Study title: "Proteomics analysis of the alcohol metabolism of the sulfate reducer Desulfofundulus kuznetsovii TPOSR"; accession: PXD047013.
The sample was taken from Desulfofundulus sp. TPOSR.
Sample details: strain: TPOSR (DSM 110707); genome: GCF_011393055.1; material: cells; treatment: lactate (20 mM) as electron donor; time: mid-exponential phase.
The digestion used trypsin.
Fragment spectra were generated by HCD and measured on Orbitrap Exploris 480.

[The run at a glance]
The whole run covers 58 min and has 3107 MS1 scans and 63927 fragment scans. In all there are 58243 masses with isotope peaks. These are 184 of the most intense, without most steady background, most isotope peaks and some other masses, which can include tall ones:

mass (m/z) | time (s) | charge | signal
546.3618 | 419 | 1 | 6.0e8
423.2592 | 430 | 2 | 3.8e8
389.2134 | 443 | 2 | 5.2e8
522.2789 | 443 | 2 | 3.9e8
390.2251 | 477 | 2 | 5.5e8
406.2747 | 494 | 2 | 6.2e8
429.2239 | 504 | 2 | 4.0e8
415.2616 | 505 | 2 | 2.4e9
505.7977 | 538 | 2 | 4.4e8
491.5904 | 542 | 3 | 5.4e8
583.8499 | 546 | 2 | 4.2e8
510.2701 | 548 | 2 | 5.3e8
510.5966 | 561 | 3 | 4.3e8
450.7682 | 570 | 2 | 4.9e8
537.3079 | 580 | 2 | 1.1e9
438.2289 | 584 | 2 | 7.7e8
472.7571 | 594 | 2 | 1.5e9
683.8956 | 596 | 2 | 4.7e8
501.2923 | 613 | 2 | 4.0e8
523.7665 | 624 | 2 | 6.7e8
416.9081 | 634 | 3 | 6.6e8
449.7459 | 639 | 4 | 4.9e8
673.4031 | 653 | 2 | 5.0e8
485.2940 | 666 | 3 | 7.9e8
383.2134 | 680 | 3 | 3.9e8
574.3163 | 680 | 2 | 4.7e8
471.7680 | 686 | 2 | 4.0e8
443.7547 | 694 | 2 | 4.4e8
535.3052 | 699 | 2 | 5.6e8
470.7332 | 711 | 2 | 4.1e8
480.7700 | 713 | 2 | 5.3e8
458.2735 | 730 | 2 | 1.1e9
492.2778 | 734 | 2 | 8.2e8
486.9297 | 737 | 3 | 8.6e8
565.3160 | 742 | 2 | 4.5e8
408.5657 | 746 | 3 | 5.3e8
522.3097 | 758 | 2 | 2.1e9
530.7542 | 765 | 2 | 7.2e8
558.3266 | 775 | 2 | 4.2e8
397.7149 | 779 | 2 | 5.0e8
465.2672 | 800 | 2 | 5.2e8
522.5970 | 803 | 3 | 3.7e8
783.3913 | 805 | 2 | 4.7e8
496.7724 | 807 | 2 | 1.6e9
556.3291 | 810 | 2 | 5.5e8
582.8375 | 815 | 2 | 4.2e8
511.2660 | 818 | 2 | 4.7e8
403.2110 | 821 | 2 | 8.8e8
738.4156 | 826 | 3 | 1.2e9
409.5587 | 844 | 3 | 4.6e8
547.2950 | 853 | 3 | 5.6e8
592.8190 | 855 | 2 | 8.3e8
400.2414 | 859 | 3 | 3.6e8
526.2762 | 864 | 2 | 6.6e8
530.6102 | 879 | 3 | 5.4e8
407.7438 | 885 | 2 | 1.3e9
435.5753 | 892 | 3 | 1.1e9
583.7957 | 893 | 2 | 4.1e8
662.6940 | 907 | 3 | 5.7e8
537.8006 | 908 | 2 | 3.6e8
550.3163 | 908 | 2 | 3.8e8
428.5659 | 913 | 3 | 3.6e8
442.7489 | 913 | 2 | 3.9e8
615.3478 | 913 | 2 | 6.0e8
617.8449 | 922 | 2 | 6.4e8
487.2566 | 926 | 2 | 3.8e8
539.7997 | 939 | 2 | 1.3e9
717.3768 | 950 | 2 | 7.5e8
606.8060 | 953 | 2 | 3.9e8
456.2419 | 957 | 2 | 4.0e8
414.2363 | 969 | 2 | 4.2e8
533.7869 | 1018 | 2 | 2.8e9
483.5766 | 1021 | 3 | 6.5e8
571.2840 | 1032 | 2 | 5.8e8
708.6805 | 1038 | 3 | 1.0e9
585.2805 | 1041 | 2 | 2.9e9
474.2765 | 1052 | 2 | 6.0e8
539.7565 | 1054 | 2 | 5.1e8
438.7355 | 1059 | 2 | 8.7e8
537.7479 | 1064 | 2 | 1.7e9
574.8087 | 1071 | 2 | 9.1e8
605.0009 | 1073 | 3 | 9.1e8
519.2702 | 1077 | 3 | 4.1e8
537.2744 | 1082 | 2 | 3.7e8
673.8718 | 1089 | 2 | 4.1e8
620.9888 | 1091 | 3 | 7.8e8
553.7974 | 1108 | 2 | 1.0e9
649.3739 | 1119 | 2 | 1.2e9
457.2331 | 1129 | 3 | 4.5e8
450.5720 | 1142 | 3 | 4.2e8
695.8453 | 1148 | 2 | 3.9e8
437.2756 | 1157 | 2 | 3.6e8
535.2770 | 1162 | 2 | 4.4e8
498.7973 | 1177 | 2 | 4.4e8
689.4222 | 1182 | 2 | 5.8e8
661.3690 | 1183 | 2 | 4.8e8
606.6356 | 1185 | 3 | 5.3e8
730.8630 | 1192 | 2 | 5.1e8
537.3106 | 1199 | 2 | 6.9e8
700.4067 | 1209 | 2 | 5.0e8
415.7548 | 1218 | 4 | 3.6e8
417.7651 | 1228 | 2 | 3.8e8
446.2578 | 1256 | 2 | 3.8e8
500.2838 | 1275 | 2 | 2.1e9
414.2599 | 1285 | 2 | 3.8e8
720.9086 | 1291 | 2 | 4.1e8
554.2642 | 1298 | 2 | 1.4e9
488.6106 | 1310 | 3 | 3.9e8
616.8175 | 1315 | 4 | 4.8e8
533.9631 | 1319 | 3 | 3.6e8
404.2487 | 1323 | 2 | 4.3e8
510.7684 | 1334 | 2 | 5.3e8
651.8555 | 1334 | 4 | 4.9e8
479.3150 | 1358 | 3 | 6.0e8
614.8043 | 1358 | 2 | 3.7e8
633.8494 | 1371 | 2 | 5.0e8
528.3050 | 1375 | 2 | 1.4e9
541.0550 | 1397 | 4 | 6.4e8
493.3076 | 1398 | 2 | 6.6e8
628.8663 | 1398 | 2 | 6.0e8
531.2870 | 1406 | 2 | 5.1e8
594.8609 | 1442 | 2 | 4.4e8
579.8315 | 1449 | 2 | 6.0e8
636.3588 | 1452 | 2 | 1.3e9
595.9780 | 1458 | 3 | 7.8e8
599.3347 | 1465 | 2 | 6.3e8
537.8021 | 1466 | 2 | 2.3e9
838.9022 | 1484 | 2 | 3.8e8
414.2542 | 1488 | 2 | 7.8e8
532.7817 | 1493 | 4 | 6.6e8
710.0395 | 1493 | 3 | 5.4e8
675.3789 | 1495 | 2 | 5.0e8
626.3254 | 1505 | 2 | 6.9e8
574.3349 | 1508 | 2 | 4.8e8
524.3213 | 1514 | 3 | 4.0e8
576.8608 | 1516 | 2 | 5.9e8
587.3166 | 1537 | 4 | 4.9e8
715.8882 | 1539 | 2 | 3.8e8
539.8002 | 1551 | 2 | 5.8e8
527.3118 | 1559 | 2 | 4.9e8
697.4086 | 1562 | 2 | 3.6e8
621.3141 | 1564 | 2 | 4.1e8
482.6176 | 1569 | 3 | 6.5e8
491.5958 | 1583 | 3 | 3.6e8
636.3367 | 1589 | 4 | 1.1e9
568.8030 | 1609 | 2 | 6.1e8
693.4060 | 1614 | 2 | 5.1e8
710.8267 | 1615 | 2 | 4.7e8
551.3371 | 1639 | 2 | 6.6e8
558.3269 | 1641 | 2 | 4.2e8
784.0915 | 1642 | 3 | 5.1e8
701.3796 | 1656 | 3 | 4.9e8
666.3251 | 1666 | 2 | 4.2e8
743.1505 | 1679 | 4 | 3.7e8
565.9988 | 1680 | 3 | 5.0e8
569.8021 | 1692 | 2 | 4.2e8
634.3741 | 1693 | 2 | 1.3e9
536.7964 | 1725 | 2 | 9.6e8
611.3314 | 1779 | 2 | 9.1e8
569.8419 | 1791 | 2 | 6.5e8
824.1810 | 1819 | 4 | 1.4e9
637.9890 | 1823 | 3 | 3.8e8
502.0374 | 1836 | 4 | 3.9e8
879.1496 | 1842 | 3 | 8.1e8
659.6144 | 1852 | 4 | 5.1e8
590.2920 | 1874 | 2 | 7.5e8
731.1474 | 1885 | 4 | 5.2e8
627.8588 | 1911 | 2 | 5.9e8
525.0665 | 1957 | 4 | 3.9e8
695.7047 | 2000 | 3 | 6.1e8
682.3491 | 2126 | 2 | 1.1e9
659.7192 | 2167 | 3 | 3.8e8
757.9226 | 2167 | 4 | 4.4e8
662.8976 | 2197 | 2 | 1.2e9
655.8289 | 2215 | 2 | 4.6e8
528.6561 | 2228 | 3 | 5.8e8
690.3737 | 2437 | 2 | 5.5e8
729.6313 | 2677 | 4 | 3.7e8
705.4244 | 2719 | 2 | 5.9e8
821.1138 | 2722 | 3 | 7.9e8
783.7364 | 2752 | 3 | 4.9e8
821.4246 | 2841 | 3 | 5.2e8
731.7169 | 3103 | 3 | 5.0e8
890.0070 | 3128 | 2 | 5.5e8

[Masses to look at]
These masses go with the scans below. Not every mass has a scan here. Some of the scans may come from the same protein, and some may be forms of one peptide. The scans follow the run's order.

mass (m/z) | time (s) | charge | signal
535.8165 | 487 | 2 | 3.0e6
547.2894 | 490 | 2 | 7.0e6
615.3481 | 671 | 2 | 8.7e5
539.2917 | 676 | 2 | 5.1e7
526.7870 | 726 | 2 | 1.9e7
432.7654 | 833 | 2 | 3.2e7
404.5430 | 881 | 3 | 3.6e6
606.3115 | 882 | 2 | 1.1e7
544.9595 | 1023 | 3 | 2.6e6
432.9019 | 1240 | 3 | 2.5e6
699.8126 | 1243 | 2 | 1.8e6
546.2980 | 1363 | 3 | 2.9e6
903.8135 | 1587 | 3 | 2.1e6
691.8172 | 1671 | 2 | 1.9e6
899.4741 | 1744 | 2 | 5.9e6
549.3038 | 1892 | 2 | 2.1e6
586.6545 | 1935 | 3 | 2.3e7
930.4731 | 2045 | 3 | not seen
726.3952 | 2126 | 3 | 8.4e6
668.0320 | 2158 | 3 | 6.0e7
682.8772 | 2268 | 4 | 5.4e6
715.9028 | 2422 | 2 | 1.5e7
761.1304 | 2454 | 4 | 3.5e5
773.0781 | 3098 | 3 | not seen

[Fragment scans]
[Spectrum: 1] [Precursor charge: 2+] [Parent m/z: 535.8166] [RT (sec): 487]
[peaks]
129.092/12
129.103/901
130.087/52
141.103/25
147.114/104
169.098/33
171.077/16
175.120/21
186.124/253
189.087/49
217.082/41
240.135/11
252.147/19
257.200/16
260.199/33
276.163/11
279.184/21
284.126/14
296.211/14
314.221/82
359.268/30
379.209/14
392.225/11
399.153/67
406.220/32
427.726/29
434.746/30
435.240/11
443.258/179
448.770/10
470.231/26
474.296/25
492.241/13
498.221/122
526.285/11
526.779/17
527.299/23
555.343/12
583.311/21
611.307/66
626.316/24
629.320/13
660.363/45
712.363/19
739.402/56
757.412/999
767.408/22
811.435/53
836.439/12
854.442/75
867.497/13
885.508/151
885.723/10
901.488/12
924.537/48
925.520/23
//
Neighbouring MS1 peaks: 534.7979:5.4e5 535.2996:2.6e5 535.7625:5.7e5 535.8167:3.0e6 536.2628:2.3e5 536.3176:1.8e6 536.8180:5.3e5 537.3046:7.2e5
Suggested sequence: GKKPGEDVIK, confident, 99%
Source protein: DRTGG domain-containing protein (SAMN02745219_01258, A0A1M6EN85, Desulfofundulus thermosubterraneus)
Peaks accounted for: 147.114: y(1), 260.199: y(2), 359.268: y(3), 474.296: y(4), 660.363: y(6), 757.412: y(7), 379.209: y(7)^2+, 885.508: y(8), 443.258: y(8)^2+, 186.124: b(2), 314.221: b(3), 712.363: b(7), 811.435: b(8), 406.220: b(8)^2+, 129.103: y(1)-18, 130.087: y(1)-17, 739.402: y(7)-18, 867.497: y(8)-18, 434.746: y(8)-17^2+, 169.098: b(2)-17, 296.211: b(3)-18, 527.299: precursor-17^2+, 257.200: internal KK, 284.126: internal PGE, 399.153: internal PGED, 498.221: internal PGEDV, 611.307: internal PGEDVI

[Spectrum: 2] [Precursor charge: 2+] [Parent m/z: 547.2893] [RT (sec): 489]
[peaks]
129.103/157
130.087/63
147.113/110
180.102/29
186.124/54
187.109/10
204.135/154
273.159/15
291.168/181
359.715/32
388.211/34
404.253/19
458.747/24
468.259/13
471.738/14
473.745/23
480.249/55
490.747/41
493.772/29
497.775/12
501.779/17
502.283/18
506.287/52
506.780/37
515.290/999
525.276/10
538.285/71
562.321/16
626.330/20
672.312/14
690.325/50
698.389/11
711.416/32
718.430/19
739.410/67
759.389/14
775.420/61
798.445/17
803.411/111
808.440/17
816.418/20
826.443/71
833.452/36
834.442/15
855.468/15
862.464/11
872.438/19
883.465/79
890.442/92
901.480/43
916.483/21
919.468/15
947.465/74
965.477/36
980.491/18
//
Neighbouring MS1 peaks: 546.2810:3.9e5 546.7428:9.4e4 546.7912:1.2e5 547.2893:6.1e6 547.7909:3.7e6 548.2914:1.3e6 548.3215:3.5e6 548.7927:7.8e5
Suggested sequence: LM[Oxidation]DRGTISGK, confident, 99%
Source protein: a variant or close relative of Aspartyl/glutamyl-tRNA(Asn/Gln) amidotransferase subunit B (gatB, A0A1M6ITQ7, Desulfofundulus thermosubterraneus)
Peaks accounted for: 147.113: y(1), 204.135: y(2), 291.168: y(3), 404.253: y(4), 562.321: y(6), 718.430: y(7), 359.715: y(7)^2+, 833.452: y(8), 980.491: y(9), 490.747: y(9)^2+, 690.325: b(6), 803.411: b(7), 890.442: b(8), 947.465: b(9), 129.103: y(1)-18, 130.087: y(1)-17, 186.124: y(2)-18, 187.109: y(2)-17, 273.159: y(3)-18, 816.418: y(8)-17, 916.483: y(9)-64, 458.747: y(9)-64^2+, 468.259: b(4)-64, 626.330: b(6)-64, 672.312: b(6)-18, 739.410: b(7)-64, 826.443: b(8)-64, 872.438: b(8)-18, 883.465: b(9)-64, 775.420: a(7), 919.468: a(9), 515.290: precursor-64^2+, 538.285: precursor-18^2+

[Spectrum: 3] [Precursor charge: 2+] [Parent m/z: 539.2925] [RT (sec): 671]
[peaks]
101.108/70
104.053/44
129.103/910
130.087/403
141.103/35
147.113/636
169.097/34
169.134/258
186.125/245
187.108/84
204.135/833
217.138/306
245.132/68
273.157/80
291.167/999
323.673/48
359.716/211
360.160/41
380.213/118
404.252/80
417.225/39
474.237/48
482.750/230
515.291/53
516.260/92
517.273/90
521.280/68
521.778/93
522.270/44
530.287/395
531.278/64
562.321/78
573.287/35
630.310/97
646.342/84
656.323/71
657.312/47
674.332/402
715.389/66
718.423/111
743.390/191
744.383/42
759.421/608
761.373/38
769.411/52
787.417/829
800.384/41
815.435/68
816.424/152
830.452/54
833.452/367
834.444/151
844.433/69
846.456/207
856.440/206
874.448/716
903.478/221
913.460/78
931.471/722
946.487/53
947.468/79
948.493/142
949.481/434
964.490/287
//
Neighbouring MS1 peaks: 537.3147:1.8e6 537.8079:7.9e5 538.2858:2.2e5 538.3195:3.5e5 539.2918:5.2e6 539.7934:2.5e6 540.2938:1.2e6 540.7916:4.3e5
Against scan 2, the neutral mass is about 15.99 Da lighter. Shared peaks include scan 2's y(1), y(2), y(3), y(4), y(6), y(7), y(7)^2+ and y(8). Shifted by that mass: that scan's b(6) to 674.332, b(7) to 787.417, b(8) to 874.448, b(9) to 931.471, y(9) to 964.490.
Suggested sequence: LMDRGTISGK, confident, 99%
Source protein: a variant or close relative of Aspartyl/glutamyl-tRNA(Asn/Gln) amidotransferase subunit B (gatB, A0A1M6ITQ7, Desulfofundulus thermosubterraneus)
Peaks accounted for: 147.113: y(1), 204.135: y(2), 291.167: y(3), 404.252: y(4), 562.321: y(6), 718.423: y(7), 359.716: y(7)^2+, 833.452: y(8), 417.225: y(8)^2+, 964.490: y(9), 482.750: y(9)^2+, 245.132: b(2), 360.160: b(3), 516.260: b(4), 573.287: b(5), 674.332: b(6), 787.417: b(7), 874.448: b(8), 931.471: b(9), 129.103: y(1)-18, 130.087: y(1)-17, 186.125: y(2)-18, 187.108: y(2)-17, 273.157: y(3)-18, 815.435: y(8)-18, 816.424: y(8)-17, 946.487: y(9)-18, 947.468: y(9)-17, 474.237: y(9)-17^2+, 656.323: b(6)-18, 769.411: b(7)-18, 856.440: b(8)-18, 913.460: b(9)-18, 217.138: a(2), 759.421: a(7), 846.456: a(8), 903.478: a(9), 530.287: precursor-18^2+, 101.108: imm. K, 104.053: imm. M

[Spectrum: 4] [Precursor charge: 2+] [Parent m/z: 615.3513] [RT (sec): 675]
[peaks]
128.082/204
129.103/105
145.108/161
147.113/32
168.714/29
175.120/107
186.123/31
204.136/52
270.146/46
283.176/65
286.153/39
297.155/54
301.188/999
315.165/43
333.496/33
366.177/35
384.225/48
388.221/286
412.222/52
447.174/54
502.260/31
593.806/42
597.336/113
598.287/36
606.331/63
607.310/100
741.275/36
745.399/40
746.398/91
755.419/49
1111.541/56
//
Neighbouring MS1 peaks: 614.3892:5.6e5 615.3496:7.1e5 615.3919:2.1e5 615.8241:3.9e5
Suggested sequence: no confident match

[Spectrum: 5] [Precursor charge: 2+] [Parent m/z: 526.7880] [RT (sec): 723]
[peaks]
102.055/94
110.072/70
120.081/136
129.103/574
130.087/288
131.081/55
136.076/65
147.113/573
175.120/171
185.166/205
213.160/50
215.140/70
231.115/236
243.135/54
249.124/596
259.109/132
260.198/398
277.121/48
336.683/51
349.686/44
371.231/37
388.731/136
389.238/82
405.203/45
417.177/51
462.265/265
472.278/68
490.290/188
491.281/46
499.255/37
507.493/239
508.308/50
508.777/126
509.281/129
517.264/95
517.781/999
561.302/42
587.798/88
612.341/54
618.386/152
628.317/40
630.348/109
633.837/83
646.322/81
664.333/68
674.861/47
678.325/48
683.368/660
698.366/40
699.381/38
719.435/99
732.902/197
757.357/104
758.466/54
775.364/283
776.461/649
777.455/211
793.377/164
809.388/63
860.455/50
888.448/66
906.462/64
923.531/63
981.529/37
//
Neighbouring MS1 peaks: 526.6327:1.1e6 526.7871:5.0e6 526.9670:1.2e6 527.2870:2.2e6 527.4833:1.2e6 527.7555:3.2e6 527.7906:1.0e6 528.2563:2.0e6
Suggested sequence: EFGTKTEIK, confident, 99%
Source protein: Aspartyl/glutamyl-tRNA(Asn/Gln) amidotransferase subunit B (gatB, A0A1M6ITQ7, Desulfofundulus thermosubterraneus)
Peaks accounted for: 147.113: y(1), 260.198: y(2), 389.238: y(3), 490.290: y(4), 618.386: y(5), 719.435: y(6), 776.461: y(7), 388.731: y(7)^2+, 923.531: y(8), 462.265: y(8)^2+, 277.121: b(2), 664.333: b(6), 793.377: b(7), 906.462: b(8), 129.103: y(1)-18, 130.087: y(1)-17, 371.231: y(3)-18, 472.278: y(4)-18, 259.109: b(2)-18, 417.177: b(4)-18, 646.322: b(6)-18, 775.364: b(7)-18, 888.448: b(8)-18, 102.055: a(1), 249.124: a(2), 517.781: precursor-18^2+, 215.140: internal EI-28, 243.135: internal EI, 120.081: imm. F

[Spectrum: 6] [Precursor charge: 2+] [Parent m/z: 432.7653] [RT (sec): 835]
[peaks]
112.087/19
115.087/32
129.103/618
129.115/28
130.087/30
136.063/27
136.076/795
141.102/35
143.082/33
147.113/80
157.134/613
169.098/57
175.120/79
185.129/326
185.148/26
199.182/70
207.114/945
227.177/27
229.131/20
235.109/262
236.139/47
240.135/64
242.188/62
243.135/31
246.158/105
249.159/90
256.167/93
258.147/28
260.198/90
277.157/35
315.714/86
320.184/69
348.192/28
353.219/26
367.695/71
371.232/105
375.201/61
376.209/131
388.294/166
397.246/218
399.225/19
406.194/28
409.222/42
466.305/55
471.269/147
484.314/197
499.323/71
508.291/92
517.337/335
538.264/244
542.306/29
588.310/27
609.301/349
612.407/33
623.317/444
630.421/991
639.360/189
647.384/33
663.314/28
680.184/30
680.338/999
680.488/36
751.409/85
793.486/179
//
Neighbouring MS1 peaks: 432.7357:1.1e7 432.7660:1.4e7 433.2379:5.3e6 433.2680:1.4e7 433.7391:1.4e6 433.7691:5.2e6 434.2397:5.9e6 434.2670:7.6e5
Suggested sequence: AYLEKLK, confident, 98%
Source protein: Aspartyl/glutamyl-tRNA(Asn/Gln) amidotransferase subunit B (gatB, A0A1M6ITQ7, Desulfofundulus thermosubterraneus)
Peaks accounted for: 147.113: y(1), 260.198: y(2), 388.294: y(3), 517.337: y(4), 630.421: y(5), 315.714: y(5)^2+, 793.486: y(6), 397.246: y(6)^2+, 235.109: b(2), 348.192: b(3), 129.103: y(1)-18, 130.087: y(1)-17, 242.188: y(2)-18, 499.323: y(4)-18, 612.407: y(5)-18, 588.310: b(5)-17, 207.114: a(2), 240.135: internal EK-18, 243.135: internal LE, 249.159: internal YL-28, 258.147: internal EK, 277.157: internal YL, 353.219: internal LEK-18, 371.232: internal LEK, 484.314: internal LEKL, 136.076: imm. Y

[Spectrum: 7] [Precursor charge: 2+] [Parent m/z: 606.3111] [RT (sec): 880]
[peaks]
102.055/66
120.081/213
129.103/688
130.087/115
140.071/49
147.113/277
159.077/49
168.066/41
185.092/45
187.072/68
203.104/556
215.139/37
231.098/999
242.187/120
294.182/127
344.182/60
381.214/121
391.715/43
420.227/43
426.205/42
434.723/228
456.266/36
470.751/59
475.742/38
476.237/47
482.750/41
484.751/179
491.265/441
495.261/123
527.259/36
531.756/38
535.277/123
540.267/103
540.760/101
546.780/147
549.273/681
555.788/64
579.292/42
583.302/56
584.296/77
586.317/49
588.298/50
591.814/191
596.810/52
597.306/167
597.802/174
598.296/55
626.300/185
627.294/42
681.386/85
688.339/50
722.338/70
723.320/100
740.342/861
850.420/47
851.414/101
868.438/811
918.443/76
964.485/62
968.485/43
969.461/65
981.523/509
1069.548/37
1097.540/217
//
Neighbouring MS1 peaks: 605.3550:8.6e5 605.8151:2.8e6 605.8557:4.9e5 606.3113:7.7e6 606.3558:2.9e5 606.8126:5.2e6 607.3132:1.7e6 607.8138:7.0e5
Suggested sequence: TEIKNMNSFK, confident, 99%
Source protein: Aspartyl/glutamyl-tRNA(Asn/Gln) amidotransferase subunit B (gatB, A0A1M6ITQ7, Desulfofundulus thermosubterraneus)
Peaks accounted for: 147.113: y(1), 294.182: y(2), 381.214: y(3), 495.261: y(4), 626.300: y(5), 740.342: y(6), 868.438: y(7), 434.723: y(7)^2+, 981.523: y(8), 491.265: y(8)^2+, 555.788: y(9)^2+, 231.098: b(2), 344.182: b(3), 586.317: b(5), 918.443: b(8), 129.103: y(1)-18, 130.087: y(1)-17, 722.338: y(6)-18, 723.320: y(6)-17, 850.420: y(7)-18, 851.414: y(7)-17, 426.205: y(7)-17^2+, 482.750: y(8)-17^2+, 546.780: y(9)-18^2+, 203.104: a(2), 597.306: precursor-18^2+, 597.802: precursor-17^2+, 242.187: internal IK, 102.055: imm. E, 120.081: imm. F

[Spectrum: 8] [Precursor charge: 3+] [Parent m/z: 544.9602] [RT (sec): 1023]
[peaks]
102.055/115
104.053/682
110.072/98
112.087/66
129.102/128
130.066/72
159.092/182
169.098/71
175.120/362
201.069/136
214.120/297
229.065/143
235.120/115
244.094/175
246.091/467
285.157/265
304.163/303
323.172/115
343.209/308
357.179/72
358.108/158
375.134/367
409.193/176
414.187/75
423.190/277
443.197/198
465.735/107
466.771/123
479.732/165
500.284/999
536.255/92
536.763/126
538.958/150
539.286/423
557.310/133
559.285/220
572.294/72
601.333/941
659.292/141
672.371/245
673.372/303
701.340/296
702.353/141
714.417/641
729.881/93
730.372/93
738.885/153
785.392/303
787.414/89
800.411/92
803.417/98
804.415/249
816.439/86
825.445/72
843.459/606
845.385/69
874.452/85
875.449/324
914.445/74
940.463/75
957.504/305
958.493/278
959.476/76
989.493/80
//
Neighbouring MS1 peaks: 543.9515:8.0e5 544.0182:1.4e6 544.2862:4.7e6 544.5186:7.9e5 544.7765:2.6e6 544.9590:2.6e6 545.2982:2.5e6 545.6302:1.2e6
Suggested sequence: RNMGLEVNTSSLRR, probable, 90%
Source protein: Histidinol-phosphatase (SAMN02745219_00960, A0A1M6DLH7, Desulfofundulus thermosubterraneus)
Peaks accounted for: 175.120: y(1), 466.771: y(8)^2+, 738.885: y(13)^2+, 572.294: b(5), 701.340: b(6), 800.411: b(7), 914.445: b(8), 729.881: b(13)^2+, 816.439: y(7)-17, 730.372: y(13)-17^2+, 538.958: precursor-18^3+, 539.286: precursor-17^3+, 102.055: imm. E, 104.053: imm. M, 112.087: imm. R-17
Apparently also in the isolation window: VNAMITDPAR [z=2] - 214.120: b(2), 285.157: b(3), 343.209: y(3), 559.285: y(5), 672.371: y(6), 874.452: y(8)

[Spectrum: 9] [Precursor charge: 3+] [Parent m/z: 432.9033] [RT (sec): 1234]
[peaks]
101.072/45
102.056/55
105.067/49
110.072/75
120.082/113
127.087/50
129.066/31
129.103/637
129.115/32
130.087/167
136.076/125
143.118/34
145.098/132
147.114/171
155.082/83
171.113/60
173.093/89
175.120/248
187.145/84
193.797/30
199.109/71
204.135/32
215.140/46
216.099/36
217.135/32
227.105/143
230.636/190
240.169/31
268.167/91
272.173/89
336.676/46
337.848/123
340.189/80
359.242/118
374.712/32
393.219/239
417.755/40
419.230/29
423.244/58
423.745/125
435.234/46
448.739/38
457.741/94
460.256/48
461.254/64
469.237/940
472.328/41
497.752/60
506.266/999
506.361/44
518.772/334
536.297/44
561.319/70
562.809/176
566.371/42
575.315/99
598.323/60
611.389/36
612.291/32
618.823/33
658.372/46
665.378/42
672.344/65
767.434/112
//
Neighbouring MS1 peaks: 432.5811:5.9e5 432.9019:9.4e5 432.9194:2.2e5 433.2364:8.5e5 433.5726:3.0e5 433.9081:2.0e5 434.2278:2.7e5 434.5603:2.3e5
Suggested sequence: ATLPELPDERR, confident, 99%
Source protein: Aspartyl/glutamyl-tRNA(Asn/Gln) amidotransferase subunit B (gatB, A0A1M6ITQ7, Desulfofundulus thermosubterraneus)
Peaks accounted for: 175.120: y(1), 230.636: y(3)^2+, 672.344: y(5), 336.676: y(5)^2+, 393.219: y(6)^2+, 457.741: y(7)^2+, 506.266: y(8)^2+, 337.848: y(8)^3+, 562.809: y(9)^2+, 173.093: b(2), 448.739: y(7)-18^2+, 497.752: y(8)-17^2+, 155.082: b(2)-18, 268.167: b(3)-18, 145.098: a(2), 340.189: internal LPE, 102.056: imm. E, 129.115: imm. R

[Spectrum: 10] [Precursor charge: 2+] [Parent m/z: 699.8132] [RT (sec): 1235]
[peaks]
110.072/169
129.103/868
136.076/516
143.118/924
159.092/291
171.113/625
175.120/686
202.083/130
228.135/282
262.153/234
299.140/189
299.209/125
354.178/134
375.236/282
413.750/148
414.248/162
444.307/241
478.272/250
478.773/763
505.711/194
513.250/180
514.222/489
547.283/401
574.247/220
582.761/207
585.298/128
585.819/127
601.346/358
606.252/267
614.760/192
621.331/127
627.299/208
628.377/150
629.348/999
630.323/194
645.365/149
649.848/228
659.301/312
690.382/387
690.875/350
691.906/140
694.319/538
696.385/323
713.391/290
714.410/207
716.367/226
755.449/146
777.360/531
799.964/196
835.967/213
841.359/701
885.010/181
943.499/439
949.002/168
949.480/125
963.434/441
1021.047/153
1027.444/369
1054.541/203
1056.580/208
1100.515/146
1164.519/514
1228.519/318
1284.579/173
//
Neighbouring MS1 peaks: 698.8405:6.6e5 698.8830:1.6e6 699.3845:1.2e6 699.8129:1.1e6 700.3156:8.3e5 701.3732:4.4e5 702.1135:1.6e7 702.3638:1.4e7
Suggested sequence: AVSNWM[Oxidation]M[Oxidation]GDLSR, confident, 99%
Source protein: Aspartyl/glutamyl-tRNA(Asn/Gln) amidotransferase subunit B (gatB, A0A1M6ITQ7, Desulfofundulus thermosubterraneus)
Peaks accounted for: 175.120: y(1), 262.153: y(2), 375.236: y(3), 547.283: y(5), 694.319: y(6), 841.359: y(7), 1027.444: y(8), 514.222: y(8)^2+, 1228.519: y(10), 614.760: y(10)^2+, 171.113: b(2), 630.323: y(6)-64, 777.360: y(7)-64, 963.434: y(8)-64, 505.711: y(8)-17^2+, 1164.519: y(10)-64, 582.761: y(10)-64^2+, 606.252: y(10)-17^2+, 354.178: b(4)-18, 143.118: a(2), 159.092: imm. W

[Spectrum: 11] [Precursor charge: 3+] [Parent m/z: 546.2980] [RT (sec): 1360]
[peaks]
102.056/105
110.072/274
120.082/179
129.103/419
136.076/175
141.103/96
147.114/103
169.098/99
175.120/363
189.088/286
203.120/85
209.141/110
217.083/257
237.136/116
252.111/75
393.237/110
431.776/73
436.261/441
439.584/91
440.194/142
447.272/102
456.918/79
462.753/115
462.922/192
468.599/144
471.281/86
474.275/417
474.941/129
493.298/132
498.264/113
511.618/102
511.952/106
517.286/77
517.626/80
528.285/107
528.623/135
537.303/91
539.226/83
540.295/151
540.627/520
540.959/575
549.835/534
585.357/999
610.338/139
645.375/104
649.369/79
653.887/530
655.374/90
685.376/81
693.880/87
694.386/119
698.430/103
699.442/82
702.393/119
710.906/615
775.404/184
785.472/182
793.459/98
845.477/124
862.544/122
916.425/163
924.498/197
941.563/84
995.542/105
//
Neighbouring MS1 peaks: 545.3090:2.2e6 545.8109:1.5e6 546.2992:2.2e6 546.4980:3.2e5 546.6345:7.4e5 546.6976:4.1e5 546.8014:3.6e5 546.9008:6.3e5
Suggested sequence: SENHALLGIRELER, confident, 99%
Source protein: HD domain-containing protein (SAMN02745219_03559, A0A1M6MZ81, Desulfofundulus thermosubterraneus)
Peaks accounted for: 175.120: y(1), 702.393: y(5), 493.298: y(8)^2+, 549.835: y(9)^2+, 585.357: y(10)^2+, 653.887: y(11)^2+, 436.261: y(11)^3+, 710.906: y(12)^2+, 474.275: y(12)^3+, 517.286: y(13)^3+, 217.083: b(2), 539.226: b(5), 528.285: y(4)-18, 645.375: y(11)-17^2+, 537.303: b(10)-18^2+, 189.088: a(2), 540.295: precursor-18^3+, 540.627: precursor-17^3+, 252.111: internal NH, 102.056: imm. E, 110.072: imm. H, 540.959: precursor-17^3+ isotope

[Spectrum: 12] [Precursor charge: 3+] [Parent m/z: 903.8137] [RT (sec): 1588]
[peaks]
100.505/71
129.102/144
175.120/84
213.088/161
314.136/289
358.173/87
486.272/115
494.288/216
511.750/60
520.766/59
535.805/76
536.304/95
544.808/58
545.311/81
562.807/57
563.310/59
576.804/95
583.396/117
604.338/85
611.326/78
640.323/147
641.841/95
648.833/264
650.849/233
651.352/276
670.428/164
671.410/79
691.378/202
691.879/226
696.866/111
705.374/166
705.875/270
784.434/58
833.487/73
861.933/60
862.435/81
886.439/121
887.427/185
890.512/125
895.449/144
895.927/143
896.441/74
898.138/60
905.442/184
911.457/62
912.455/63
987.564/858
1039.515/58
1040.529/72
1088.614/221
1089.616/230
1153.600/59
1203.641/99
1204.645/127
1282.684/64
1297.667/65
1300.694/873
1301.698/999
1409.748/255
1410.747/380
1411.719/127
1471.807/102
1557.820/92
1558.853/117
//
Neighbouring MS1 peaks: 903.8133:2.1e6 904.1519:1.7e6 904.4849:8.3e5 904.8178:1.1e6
Suggested sequence: KNDKPEAQQISGLPDTPGYSPVLVR, confident, 99%
Source protein: HD domain-containing protein (SAMN02745219_03559, A0A1M6MZ81, Desulfofundulus thermosubterraneus)
Peaks accounted for: 175.120: y(1), 583.396: y(5), 670.428: y(6), 833.487: y(7), 890.512: y(8), 987.564: y(9), 494.288: y(9)^2+, 1088.614: y(10), 544.808: y(10)^2+, 1203.641: y(11), 1300.694: y(12), 650.849: y(12)^2+, 1557.820: y(15), 358.173: b(3), 486.272: b(4), 911.457: b(8), 1039.515: b(9), 576.804: b(10)^2+, 648.833: b(12)^2+, 1409.748: b(13), 705.374: b(13)^2+, 861.933: b(16)^2+, 535.805: y(10)-18^2+, 536.304: y(10)-17^2+, 1282.684: y(12)-18, 641.841: y(12)-18^2+, 511.750: b(9)-17^2+, 611.326: b(11)-18^2+, 640.323: b(12)-17^2+, 696.866: b(13)-17^2+, 898.138: precursor-17^3+, 213.088: internal PD, 314.136: internal PDT, 651.352: y(12)^2+ isotope, 705.875: b(13)^2+ isotope, 862.435: b(16)^2+ isotope, 912.455: b(8) isotope, 1089.616: y(10) isotope, 1204.645: y(11) isotope, 1301.698: y(12) isotope, 1410.747: b(13) isotope

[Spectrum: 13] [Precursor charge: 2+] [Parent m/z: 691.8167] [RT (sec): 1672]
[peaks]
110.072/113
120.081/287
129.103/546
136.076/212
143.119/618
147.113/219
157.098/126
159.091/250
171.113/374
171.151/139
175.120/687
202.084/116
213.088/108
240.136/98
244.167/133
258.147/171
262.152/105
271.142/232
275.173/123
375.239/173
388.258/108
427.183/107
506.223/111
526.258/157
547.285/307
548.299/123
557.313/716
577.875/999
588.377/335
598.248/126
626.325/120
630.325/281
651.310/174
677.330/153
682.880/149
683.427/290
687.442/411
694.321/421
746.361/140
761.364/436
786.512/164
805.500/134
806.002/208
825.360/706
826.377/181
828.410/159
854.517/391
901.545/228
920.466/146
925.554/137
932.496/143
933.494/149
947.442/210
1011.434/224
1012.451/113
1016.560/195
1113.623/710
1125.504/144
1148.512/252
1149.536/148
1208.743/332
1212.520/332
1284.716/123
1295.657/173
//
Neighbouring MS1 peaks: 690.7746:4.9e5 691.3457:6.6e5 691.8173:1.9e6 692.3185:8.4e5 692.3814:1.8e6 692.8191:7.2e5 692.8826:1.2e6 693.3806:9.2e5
Relative to scan 10, the neutral mass is about 15.99 Da lighter. Shared peaks include that scan's b(2), y(1), y(2), y(3), y(5) and y(6). Shifted by that mass, divided by the ion's charge: that scan's y(7) to 825.360, y(8) to 1011.434, y(8)^2+ to 506.223, y(10) to 1212.520.
Suggested sequence: AVSNWMM[Oxidation]GDLSR, confident, 98%
Source protein: Aspartyl/glutamyl-tRNA(Asn/Gln) amidotransferase subunit B (gatB, A0A1M6ITQ7, Desulfofundulus thermosubterraneus)
Peaks accounted for: 175.120: y(1), 262.152: y(2), 375.239: y(3), 547.285: y(5), 694.321: y(6), 825.360: y(7), 1011.434: y(8), 506.223: y(8)^2+, 1125.504: y(9), 1212.520: y(10), 171.113: b(2), 258.147: b(3), 630.325: y(6)-64, 761.364: y(7)-64, 947.442: y(8)-64, 598.248: y(10)-17^2+, 240.136: b(3)-18, 143.119: a(2), 159.091: imm. W

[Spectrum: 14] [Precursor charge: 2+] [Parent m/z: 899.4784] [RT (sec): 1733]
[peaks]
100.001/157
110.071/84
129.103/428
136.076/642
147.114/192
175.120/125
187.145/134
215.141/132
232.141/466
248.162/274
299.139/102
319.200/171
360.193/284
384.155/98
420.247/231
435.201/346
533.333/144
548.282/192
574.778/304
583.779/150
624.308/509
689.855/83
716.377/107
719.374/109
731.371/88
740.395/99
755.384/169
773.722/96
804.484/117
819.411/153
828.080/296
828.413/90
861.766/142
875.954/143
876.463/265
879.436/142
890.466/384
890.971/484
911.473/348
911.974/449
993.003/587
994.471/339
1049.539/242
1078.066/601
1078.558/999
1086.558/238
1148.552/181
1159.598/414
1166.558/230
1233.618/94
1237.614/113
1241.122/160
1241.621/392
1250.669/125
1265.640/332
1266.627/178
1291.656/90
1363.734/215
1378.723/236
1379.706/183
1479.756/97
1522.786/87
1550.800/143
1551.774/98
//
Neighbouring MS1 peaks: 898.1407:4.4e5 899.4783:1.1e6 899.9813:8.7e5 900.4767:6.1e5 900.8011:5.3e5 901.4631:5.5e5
Suggested sequence: RYDLPAYDATVLTATK, confident, 99%
Source protein: Aspartyl/glutamyl-tRNA(Asn/Gln) amidotransferase subunit B (gatB, A0A1M6ITQ7, Desulfofundulus thermosubterraneus)
Peaks accounted for: 147.114: y(1), 248.162: y(2), 319.200: y(3), 420.247: y(4), 533.333: y(5), 804.484: y(8), 1250.669: y(12), 1363.734: y(13), 435.201: b(3), 548.282: b(4), 716.377: b(6), 879.436: b(7), 994.471: b(8), 1166.558: b(10), 583.779: b(10)^2+, 1265.640: b(11), 1378.723: b(12), 689.855: b(12)^2+, 1479.756: b(13), 740.395: b(13)^2+, 1550.800: b(14), 129.103: y(1)-18, 1233.618: y(12)-17, 1148.552: b(10)-18, 574.778: b(10)-18^2+, 624.308: b(11)-18^2+, 731.371: b(13)-18^2+, 890.466: precursor-18^2+, 890.971: precursor-17^2+, 187.145: internal LT-28, 215.141: internal LT, 136.076: imm. Y

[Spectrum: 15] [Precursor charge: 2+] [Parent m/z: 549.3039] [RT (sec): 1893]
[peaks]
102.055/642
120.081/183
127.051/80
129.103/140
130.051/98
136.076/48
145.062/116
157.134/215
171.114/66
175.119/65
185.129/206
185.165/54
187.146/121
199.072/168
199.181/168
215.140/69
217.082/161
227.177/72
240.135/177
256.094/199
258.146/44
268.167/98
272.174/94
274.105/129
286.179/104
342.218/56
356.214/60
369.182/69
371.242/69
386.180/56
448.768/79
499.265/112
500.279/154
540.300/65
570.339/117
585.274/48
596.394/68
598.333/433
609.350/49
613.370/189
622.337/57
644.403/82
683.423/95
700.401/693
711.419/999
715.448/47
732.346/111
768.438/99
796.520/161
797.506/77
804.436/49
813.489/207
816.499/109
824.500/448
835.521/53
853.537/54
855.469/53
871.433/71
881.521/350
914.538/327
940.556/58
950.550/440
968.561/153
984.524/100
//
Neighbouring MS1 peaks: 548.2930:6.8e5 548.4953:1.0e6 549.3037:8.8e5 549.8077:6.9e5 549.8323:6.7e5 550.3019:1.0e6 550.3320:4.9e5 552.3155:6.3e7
Suggested sequence: EKELFIYR, possible, 60%
Source protein: histidine kinase (GFC01_04280, A0A6N7IPG3, Desulfofundulus thermobenzoicus), if the peptide is right
Peaks accounted for: 175.119: y(1), 598.333: y(4), 711.419: y(5), 356.214: y(5)^2+, 968.561: y(7), 258.146: b(2), 500.279: b(4), 950.550: y(7)-18, 240.135: b(2)-18, 369.182: b(3)-18, 102.055: a(1), 540.300: precursor-18^2+, 120.081: imm. F, 136.076: imm. Y
Apparently also in the isolation window: ALTLSLEVPR [z=2] - 185.129: b(2), 272.174: y(2), 286.179: b(3), 371.242: y(3), 613.370: y(5), 700.401: y(6), 813.489: y(7), 914.538: y(8)

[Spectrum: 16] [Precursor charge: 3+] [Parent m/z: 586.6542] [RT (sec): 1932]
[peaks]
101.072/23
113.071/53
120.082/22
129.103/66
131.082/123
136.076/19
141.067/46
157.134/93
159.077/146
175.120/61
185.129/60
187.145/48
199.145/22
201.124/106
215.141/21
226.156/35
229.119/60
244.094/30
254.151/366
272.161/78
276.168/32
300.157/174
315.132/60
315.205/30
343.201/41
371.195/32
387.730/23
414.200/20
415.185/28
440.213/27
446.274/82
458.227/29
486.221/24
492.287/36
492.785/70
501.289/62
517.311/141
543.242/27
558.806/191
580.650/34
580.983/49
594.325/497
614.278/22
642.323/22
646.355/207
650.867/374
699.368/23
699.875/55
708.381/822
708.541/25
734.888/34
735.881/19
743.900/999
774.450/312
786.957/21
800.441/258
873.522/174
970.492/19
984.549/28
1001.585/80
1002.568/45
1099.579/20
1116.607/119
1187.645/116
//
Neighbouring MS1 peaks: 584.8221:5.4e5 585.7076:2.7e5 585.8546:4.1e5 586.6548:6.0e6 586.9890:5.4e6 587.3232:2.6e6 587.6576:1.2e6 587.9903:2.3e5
Suggested sequence: GTLADIADQVKEAGITR, confident, 99%
Source protein: Cobalt-precorrin 4 C11-methyltransferase (SAMN02745219_00952, A0A1M6DL96, Desulfofundulus thermosubterraneus)
Peaks accounted for: 175.120: y(1), 276.168: y(2), 446.274: y(4), 517.311: y(5), 646.355: y(6), 774.450: y(7), 387.730: y(7)^2+, 873.522: y(8), 1001.585: y(9), 501.289: y(9)^2+, 1116.607: y(10), 558.806: y(10)^2+, 1187.645: y(11), 594.325: y(11)^2+, 650.867: y(12)^2+, 708.381: y(13)^2+, 743.900: y(14)^2+, 800.441: y(15)^2+, 159.077: b(2), 272.161: b(3), 343.201: b(4), 458.227: b(5), 984.549: y(9)-17, 492.287: y(9)-18^2+, 492.785: y(9)-17^2+, 1099.579: y(10)-17, 699.875: y(13)-17^2+, 734.888: y(14)-18^2+, 141.067: b(2)-18, 254.151: b(3)-18, 440.213: b(5)-18, 131.082: a(2), 315.205: a(4), 580.650: precursor-18^3+, 580.983: precursor-17^3+, 157.134: internal LA-28, 185.129: internal LA, 187.145: internal TL-28, 201.124: internal DI-28, 215.141: internal TL, 229.119: internal DI, 244.094: internal DQ, 300.157: internal LAD, 315.132: internal ADQ, 371.195: internal ADIA, 414.200: internal ADQV, 415.185: internal DIAD, 101.072: imm. Q

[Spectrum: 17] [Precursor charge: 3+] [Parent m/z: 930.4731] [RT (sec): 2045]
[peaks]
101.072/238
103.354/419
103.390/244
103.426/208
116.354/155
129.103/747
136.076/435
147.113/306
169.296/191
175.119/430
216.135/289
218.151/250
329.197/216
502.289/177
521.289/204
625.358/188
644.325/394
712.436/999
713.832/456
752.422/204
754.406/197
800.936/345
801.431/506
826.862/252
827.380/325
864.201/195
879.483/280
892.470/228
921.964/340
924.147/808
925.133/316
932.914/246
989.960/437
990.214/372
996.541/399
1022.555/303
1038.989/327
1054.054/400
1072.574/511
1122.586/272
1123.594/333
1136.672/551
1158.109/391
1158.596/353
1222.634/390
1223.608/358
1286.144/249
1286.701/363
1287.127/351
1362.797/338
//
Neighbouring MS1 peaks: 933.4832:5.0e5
Suggested sequence: SKEEAHDYRYFPEPDLVPLVIDR at M+1, confident, 99%
Source protein: Aspartyl/glutamyl-tRNA(Asn/Gln) amidotransferase subunit B (gatB, A0A1M6ITQ7, Desulfofundulus thermosubterraneus)
Peaks accounted for: 175.119: y(1), 502.289: y(4), 712.436: y(6), 1136.672: y(10), 996.541: y(16)^2+, 1054.054: y(17)^2+, 1122.586: y(18)^2+, 1158.109: y(19)^2+, 1222.634: y(20)^2+, 1287.127: y(21)^2+, 216.135: b(2), 713.832: b(11)^2+, 826.862: b(13)^2+, 932.914: b(15)^2+, 1038.989: b(17)^2+, 924.147: precursor-18^3+, 136.076: imm. Y

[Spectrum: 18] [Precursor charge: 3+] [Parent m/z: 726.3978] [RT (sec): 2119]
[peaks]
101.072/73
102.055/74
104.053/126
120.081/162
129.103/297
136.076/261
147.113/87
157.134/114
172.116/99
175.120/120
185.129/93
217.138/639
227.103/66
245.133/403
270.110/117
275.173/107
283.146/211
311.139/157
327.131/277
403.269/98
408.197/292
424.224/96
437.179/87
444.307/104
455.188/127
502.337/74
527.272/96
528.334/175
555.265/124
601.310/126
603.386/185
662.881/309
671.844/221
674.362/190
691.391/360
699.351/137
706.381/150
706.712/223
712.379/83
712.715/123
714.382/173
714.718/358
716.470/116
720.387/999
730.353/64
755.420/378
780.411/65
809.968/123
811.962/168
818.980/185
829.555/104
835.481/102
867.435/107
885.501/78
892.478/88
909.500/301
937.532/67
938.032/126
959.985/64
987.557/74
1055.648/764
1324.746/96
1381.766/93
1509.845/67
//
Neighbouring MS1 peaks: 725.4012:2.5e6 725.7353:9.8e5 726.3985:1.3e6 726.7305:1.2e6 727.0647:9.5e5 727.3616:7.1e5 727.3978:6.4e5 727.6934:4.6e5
Suggested sequence: M[Oxidation]IFFIGAGPGDPELITVKGAK, confident, 99%
Source protein: Cobalt-precorrin 4 C11-methyltransferase (SAMN02745219_00952, A0A1M6DL96, Desulfofundulus thermosubterraneus)
Peaks accounted for: 147.113: y(1), 275.173: y(3), 403.269: y(4), 502.337: y(5), 603.386: y(6), 716.470: y(7), 829.555: y(8), 1055.648: y(10), 528.334: y(10)^2+, 1324.746: y(13), 662.881: y(13)^2+, 1381.766: y(14), 691.391: y(14)^2+, 1509.845: y(16), 755.420: y(16)^2+, 811.962: y(17)^2+, 885.501: y(18)^2+, 408.197: b(3), 555.265: b(4), 129.103: y(1)-18, 527.272: a(4), 720.387: precursor-18^3+, 227.103: internal PE, 270.110: internal PGD, 327.131: internal GPGD, 102.055: imm. E, 104.053: imm. M, 120.081: imm. F

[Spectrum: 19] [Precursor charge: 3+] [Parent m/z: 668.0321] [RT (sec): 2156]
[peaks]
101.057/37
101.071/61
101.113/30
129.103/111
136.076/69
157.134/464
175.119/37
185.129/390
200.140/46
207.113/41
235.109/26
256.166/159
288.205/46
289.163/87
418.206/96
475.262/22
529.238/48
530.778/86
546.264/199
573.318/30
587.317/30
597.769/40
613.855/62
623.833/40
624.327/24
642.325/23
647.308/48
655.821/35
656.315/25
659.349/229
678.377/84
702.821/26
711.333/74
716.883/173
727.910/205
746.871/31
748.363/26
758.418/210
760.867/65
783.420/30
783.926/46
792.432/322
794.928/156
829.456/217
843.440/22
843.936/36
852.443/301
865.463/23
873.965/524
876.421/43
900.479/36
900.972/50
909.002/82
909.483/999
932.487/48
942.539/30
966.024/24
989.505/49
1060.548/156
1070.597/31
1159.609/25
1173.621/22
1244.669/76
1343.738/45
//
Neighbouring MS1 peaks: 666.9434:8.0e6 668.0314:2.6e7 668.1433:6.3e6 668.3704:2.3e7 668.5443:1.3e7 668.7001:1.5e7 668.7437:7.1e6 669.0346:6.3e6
Suggested sequence: ALAYEVERQIAVLQEGGR, confident, 99%
Source protein: Aspartyl/glutamyl-tRNA(Asn/Gln) amidotransferase subunit B (gatB, A0A1M6ITQ7, Desulfofundulus thermosubterraneus)
Peaks accounted for: 175.119: y(1), 289.163: y(3), 418.206: y(4), 546.264: y(5), 659.349: y(6), 758.418: y(7), 829.456: y(8), 942.539: y(9), 1070.597: y(10), 613.855: y(11)^2+, 678.377: y(12)^2+, 727.910: y(13)^2+, 792.432: y(14)^2+, 873.965: y(15)^2+, 909.483: y(16)^2+, 966.024: y(17)^2+, 185.129: b(2), 256.166: b(3), 932.487: b(8), 1060.548: b(9), 530.778: b(9)^2+, 1173.621: b(10), 587.317: b(10)^2+, 1244.669: b(11), 1343.738: b(12), 529.238: y(5)-17, 642.325: y(6)-17, 783.420: y(14)-18^2+, 900.479: y(16)-18^2+, 900.972: y(16)-17^2+, 157.134: a(2), 207.113: internal AY-28, 235.109: internal AY, 101.071: imm. Q, 136.076: imm. Y, 783.926: y(14)-18^2+ isotope

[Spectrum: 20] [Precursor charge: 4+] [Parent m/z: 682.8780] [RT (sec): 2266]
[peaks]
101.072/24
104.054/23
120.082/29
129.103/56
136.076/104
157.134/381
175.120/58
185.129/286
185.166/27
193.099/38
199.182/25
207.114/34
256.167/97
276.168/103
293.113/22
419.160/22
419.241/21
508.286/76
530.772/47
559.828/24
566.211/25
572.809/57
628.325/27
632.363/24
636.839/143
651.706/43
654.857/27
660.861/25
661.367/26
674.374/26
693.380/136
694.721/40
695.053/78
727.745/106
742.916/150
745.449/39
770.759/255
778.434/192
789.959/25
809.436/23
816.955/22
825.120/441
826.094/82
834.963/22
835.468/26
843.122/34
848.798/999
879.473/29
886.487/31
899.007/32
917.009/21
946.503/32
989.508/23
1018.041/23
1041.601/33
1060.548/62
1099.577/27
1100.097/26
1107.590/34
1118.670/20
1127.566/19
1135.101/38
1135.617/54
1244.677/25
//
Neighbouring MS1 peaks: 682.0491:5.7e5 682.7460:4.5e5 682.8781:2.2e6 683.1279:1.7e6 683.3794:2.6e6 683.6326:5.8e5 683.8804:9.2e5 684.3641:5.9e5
Against scan 19, the neutral mass is about 726.41 Da heavier. Recurring here: scan 19's b(2), b(3), b(9), b(9)^2+, b(11) and y(1).
Suggested sequence: ALAYEVERQIAVLQEGGRIVQETR, confident, 99%
Source protein: Aspartyl/glutamyl-tRNA(Asn/Gln) amidotransferase subunit B (gatB, A0A1M6ITQ7, Desulfofundulus thermosubterraneus)
Peaks accounted for: 175.120: y(1), 276.168: y(2), 508.286: y(9)^2+, 572.809: y(10)^2+, 636.839: y(11)^2+, 693.380: y(12)^2+, 742.916: y(13)^2+, 778.434: y(14)^2+, 899.007: y(16)^2+, 651.706: y(17)^3+, 694.721: y(18)^3+, 727.745: y(19)^3+, 770.759: y(20)^3+, 825.120: y(21)^3+, 848.798: y(22)^3+, 886.487: y(23)^3+, 185.129: b(2), 256.167: b(3), 1060.548: b(9), 530.772: b(9)^2+, 1244.677: b(11), 628.325: y(11)-17^2+, 157.134: a(2), 293.113: internal YE, 101.072: imm. Q, 136.076: imm. Y, 695.053: y(18)^3+ isotope

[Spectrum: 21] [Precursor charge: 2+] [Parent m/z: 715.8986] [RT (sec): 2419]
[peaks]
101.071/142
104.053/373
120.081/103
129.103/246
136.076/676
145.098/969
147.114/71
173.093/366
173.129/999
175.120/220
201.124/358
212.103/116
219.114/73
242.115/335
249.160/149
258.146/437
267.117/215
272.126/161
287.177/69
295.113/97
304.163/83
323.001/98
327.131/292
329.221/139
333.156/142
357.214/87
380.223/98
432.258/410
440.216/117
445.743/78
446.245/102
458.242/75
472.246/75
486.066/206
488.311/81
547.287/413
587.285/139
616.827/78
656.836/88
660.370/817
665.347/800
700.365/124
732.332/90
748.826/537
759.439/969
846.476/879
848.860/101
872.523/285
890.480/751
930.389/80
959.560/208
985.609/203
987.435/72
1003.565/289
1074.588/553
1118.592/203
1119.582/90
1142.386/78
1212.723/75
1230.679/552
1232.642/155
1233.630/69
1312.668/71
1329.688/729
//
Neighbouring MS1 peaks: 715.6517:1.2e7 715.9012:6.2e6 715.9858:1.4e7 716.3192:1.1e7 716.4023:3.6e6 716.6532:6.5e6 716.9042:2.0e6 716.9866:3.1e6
Suggested sequence: SIGVDLPNFVELK, confident, 99%
Source protein: Elongation factor P (efp, A0A1M6GIG3, Desulfofundulus thermosubterraneus)
Peaks accounted for: 147.114: y(1), 488.311: y(4), 846.476: y(7), 959.560: y(8), 1074.588: y(9), 1230.679: y(11), 201.124: b(2), 258.146: b(3), 357.214: b(4), 472.246: b(5), 129.103: y(1)-18, 173.129: a(2), 329.221: a(4), 272.126: internal GVD, 440.216: internal DLPN, 458.242: internal PNFV, 587.285: internal PNFVE, 700.365: internal PNFVEL, 120.081: imm. F

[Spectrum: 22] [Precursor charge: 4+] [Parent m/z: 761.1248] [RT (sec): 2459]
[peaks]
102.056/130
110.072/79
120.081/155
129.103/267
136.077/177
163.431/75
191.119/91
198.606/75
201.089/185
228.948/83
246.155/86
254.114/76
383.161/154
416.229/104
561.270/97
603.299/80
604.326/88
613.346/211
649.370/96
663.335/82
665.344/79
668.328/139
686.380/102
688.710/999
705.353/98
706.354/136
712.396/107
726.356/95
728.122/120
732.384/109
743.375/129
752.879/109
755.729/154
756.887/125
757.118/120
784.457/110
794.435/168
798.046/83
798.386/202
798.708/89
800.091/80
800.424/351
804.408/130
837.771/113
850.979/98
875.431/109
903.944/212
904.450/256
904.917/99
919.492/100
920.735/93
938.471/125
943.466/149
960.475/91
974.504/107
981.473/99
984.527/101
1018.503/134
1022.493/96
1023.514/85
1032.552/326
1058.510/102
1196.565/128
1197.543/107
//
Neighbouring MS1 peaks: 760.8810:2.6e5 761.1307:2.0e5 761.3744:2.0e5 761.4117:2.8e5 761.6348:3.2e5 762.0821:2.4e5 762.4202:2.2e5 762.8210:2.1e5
Suggested sequence: VN[Deamidated]GKLHPMEDLGWLDHYFRDIEEAR, possible, 60%; else VNGKLHPMEDLGWLDHYFRDIEEAR at M+1, unlikely, 30%
Source protein: Histidinol-phosphatase (SAMN02745219_00960, A0A1M6DLH7, Desulfofundulus thermosubterraneus)
Fragments explained for the leading candidate: 246.155: y(2), 668.328: y(10)^2+, 875.431: y(13)^2+, 903.944: y(14)^2+, 960.475: y(15)^2+, 1196.565: y(19)^2+, 798.046: y(19)^3+, 981.473: y(24)^3+, 1018.503: y(8)-17, 254.114: b(3)-18, 102.056: imm. E, 110.072: imm. H, 120.081: imm. F, 136.077: imm. Y, 798.386: y(19)^3+ isotope, 904.450: y(14)^2+ isotope

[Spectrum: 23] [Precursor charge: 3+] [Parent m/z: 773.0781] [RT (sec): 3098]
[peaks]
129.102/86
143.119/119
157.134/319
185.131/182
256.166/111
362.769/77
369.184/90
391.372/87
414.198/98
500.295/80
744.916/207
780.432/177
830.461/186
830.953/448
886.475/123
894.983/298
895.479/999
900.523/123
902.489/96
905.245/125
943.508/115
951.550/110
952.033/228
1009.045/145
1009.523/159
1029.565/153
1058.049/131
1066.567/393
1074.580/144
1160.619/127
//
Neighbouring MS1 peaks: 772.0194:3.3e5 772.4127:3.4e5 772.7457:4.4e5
Suggested sequence: no reliable match

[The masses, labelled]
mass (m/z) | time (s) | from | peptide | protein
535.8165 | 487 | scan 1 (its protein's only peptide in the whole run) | GKKPGEDVIK | DRTGG domain-containing protein (A0A1M6EN85) (rests on one peptide)
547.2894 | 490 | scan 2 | LM[Oxidation]DRGTISGK | a variant or close relative of gatB
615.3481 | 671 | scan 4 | unlabelled | -
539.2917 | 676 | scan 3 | LMDRGTISGK | a variant or close relative of gatB
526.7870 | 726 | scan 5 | EFGTKTEIK | gatB
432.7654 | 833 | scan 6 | AYLEKLK | gatB
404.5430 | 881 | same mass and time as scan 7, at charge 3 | TEIKNMNSFK | gatB
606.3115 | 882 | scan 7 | TEIKNMNSFK | gatB
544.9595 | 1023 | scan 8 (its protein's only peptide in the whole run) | RNMGLEVNTSSLRR | Histidinol-phosphatase (A0A1M6DLH7) (rests on one peptide)
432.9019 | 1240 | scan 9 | ATLPELPDERR | gatB
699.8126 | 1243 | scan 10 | AVSNWM[Oxidation]M[Oxidation]GDLSR | gatB
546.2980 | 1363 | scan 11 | SENHALLGIRELER | HD domain-containing protein (A0A1M6MZ81)
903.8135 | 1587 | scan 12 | KNDKPEAQQISGLPDTPGYSPVLVR | HD domain-containing protein (A0A1M6MZ81)
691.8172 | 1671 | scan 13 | AVSNWMM[Oxidation]GDLSR | gatB
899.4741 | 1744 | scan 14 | RYDLPAYDATVLTATK | gatB
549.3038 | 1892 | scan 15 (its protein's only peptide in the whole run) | EKELFIYR (uncertain) | histidine kinase (A0A6N7IPG3), if the peptide is right (rests on one peptide)
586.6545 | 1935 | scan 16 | GTLADIADQVKEAGITR | Cobalt-precorrin 4 C11-methyltransferase (A0A1M6DL96)
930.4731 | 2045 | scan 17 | SKEEAHDYRYFPEPDLVPLVIDR at M+1 | gatB
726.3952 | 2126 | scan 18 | M[Oxidation]IFFIGAGPGDPELITVKGAK | Cobalt-precorrin 4 C11-methyltransferase (A0A1M6DL96)
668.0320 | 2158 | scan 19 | ALAYEVERQIAVLQEGGR | gatB
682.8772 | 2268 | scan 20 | ALAYEVERQIAVLQEGGRIVQETR | gatB
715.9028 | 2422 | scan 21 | SIGVDLPNFVELK | efp
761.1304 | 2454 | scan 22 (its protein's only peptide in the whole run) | VN[Deamidated]GKLHPMEDLGWLDHYFRDIEEAR (uncertain) | Histidinol-phosphatase (A0A1M6DLH7) (rests on one peptide)
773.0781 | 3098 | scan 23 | unlabelled | -

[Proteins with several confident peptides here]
- Scans 2, 3, 5, 6, 7, 9, 10, 13, 14, 17, 19 and 20: 10 peptides of Aspartyl/glutamyl-tRNA(Asn/Gln) amidotransferase subunit B (gatB, A0A1M6ITQ7, Desulfofundulus thermosubterraneus) or of its close relatives.
- Scans 8 and 22: 2 peptides of Histidinol-phosphatase (SAMN02745219_00960, A0A1M6DLH7, Desulfofundulus thermosubterraneus). These scans cover residues 58-82 and 206-219 of its 283 residues.
- Scans 11 and 12: 2 peptides of HD domain-containing protein (SAMN02745219_03559, A0A1M6MZ81, Desulfofundulus thermosubterraneus). These scans cover residues 88-101 and 162-186 of its 261 residues.
- Scans 16 and 18: 2 peptides of Cobalt-precorrin 4 C11-methyltransferase (SAMN02745219_00952, A0A1M6DL96, Desulfofundulus thermosubterraneus). These scans cover residues 1-21 and 202-218 of its 251 residues.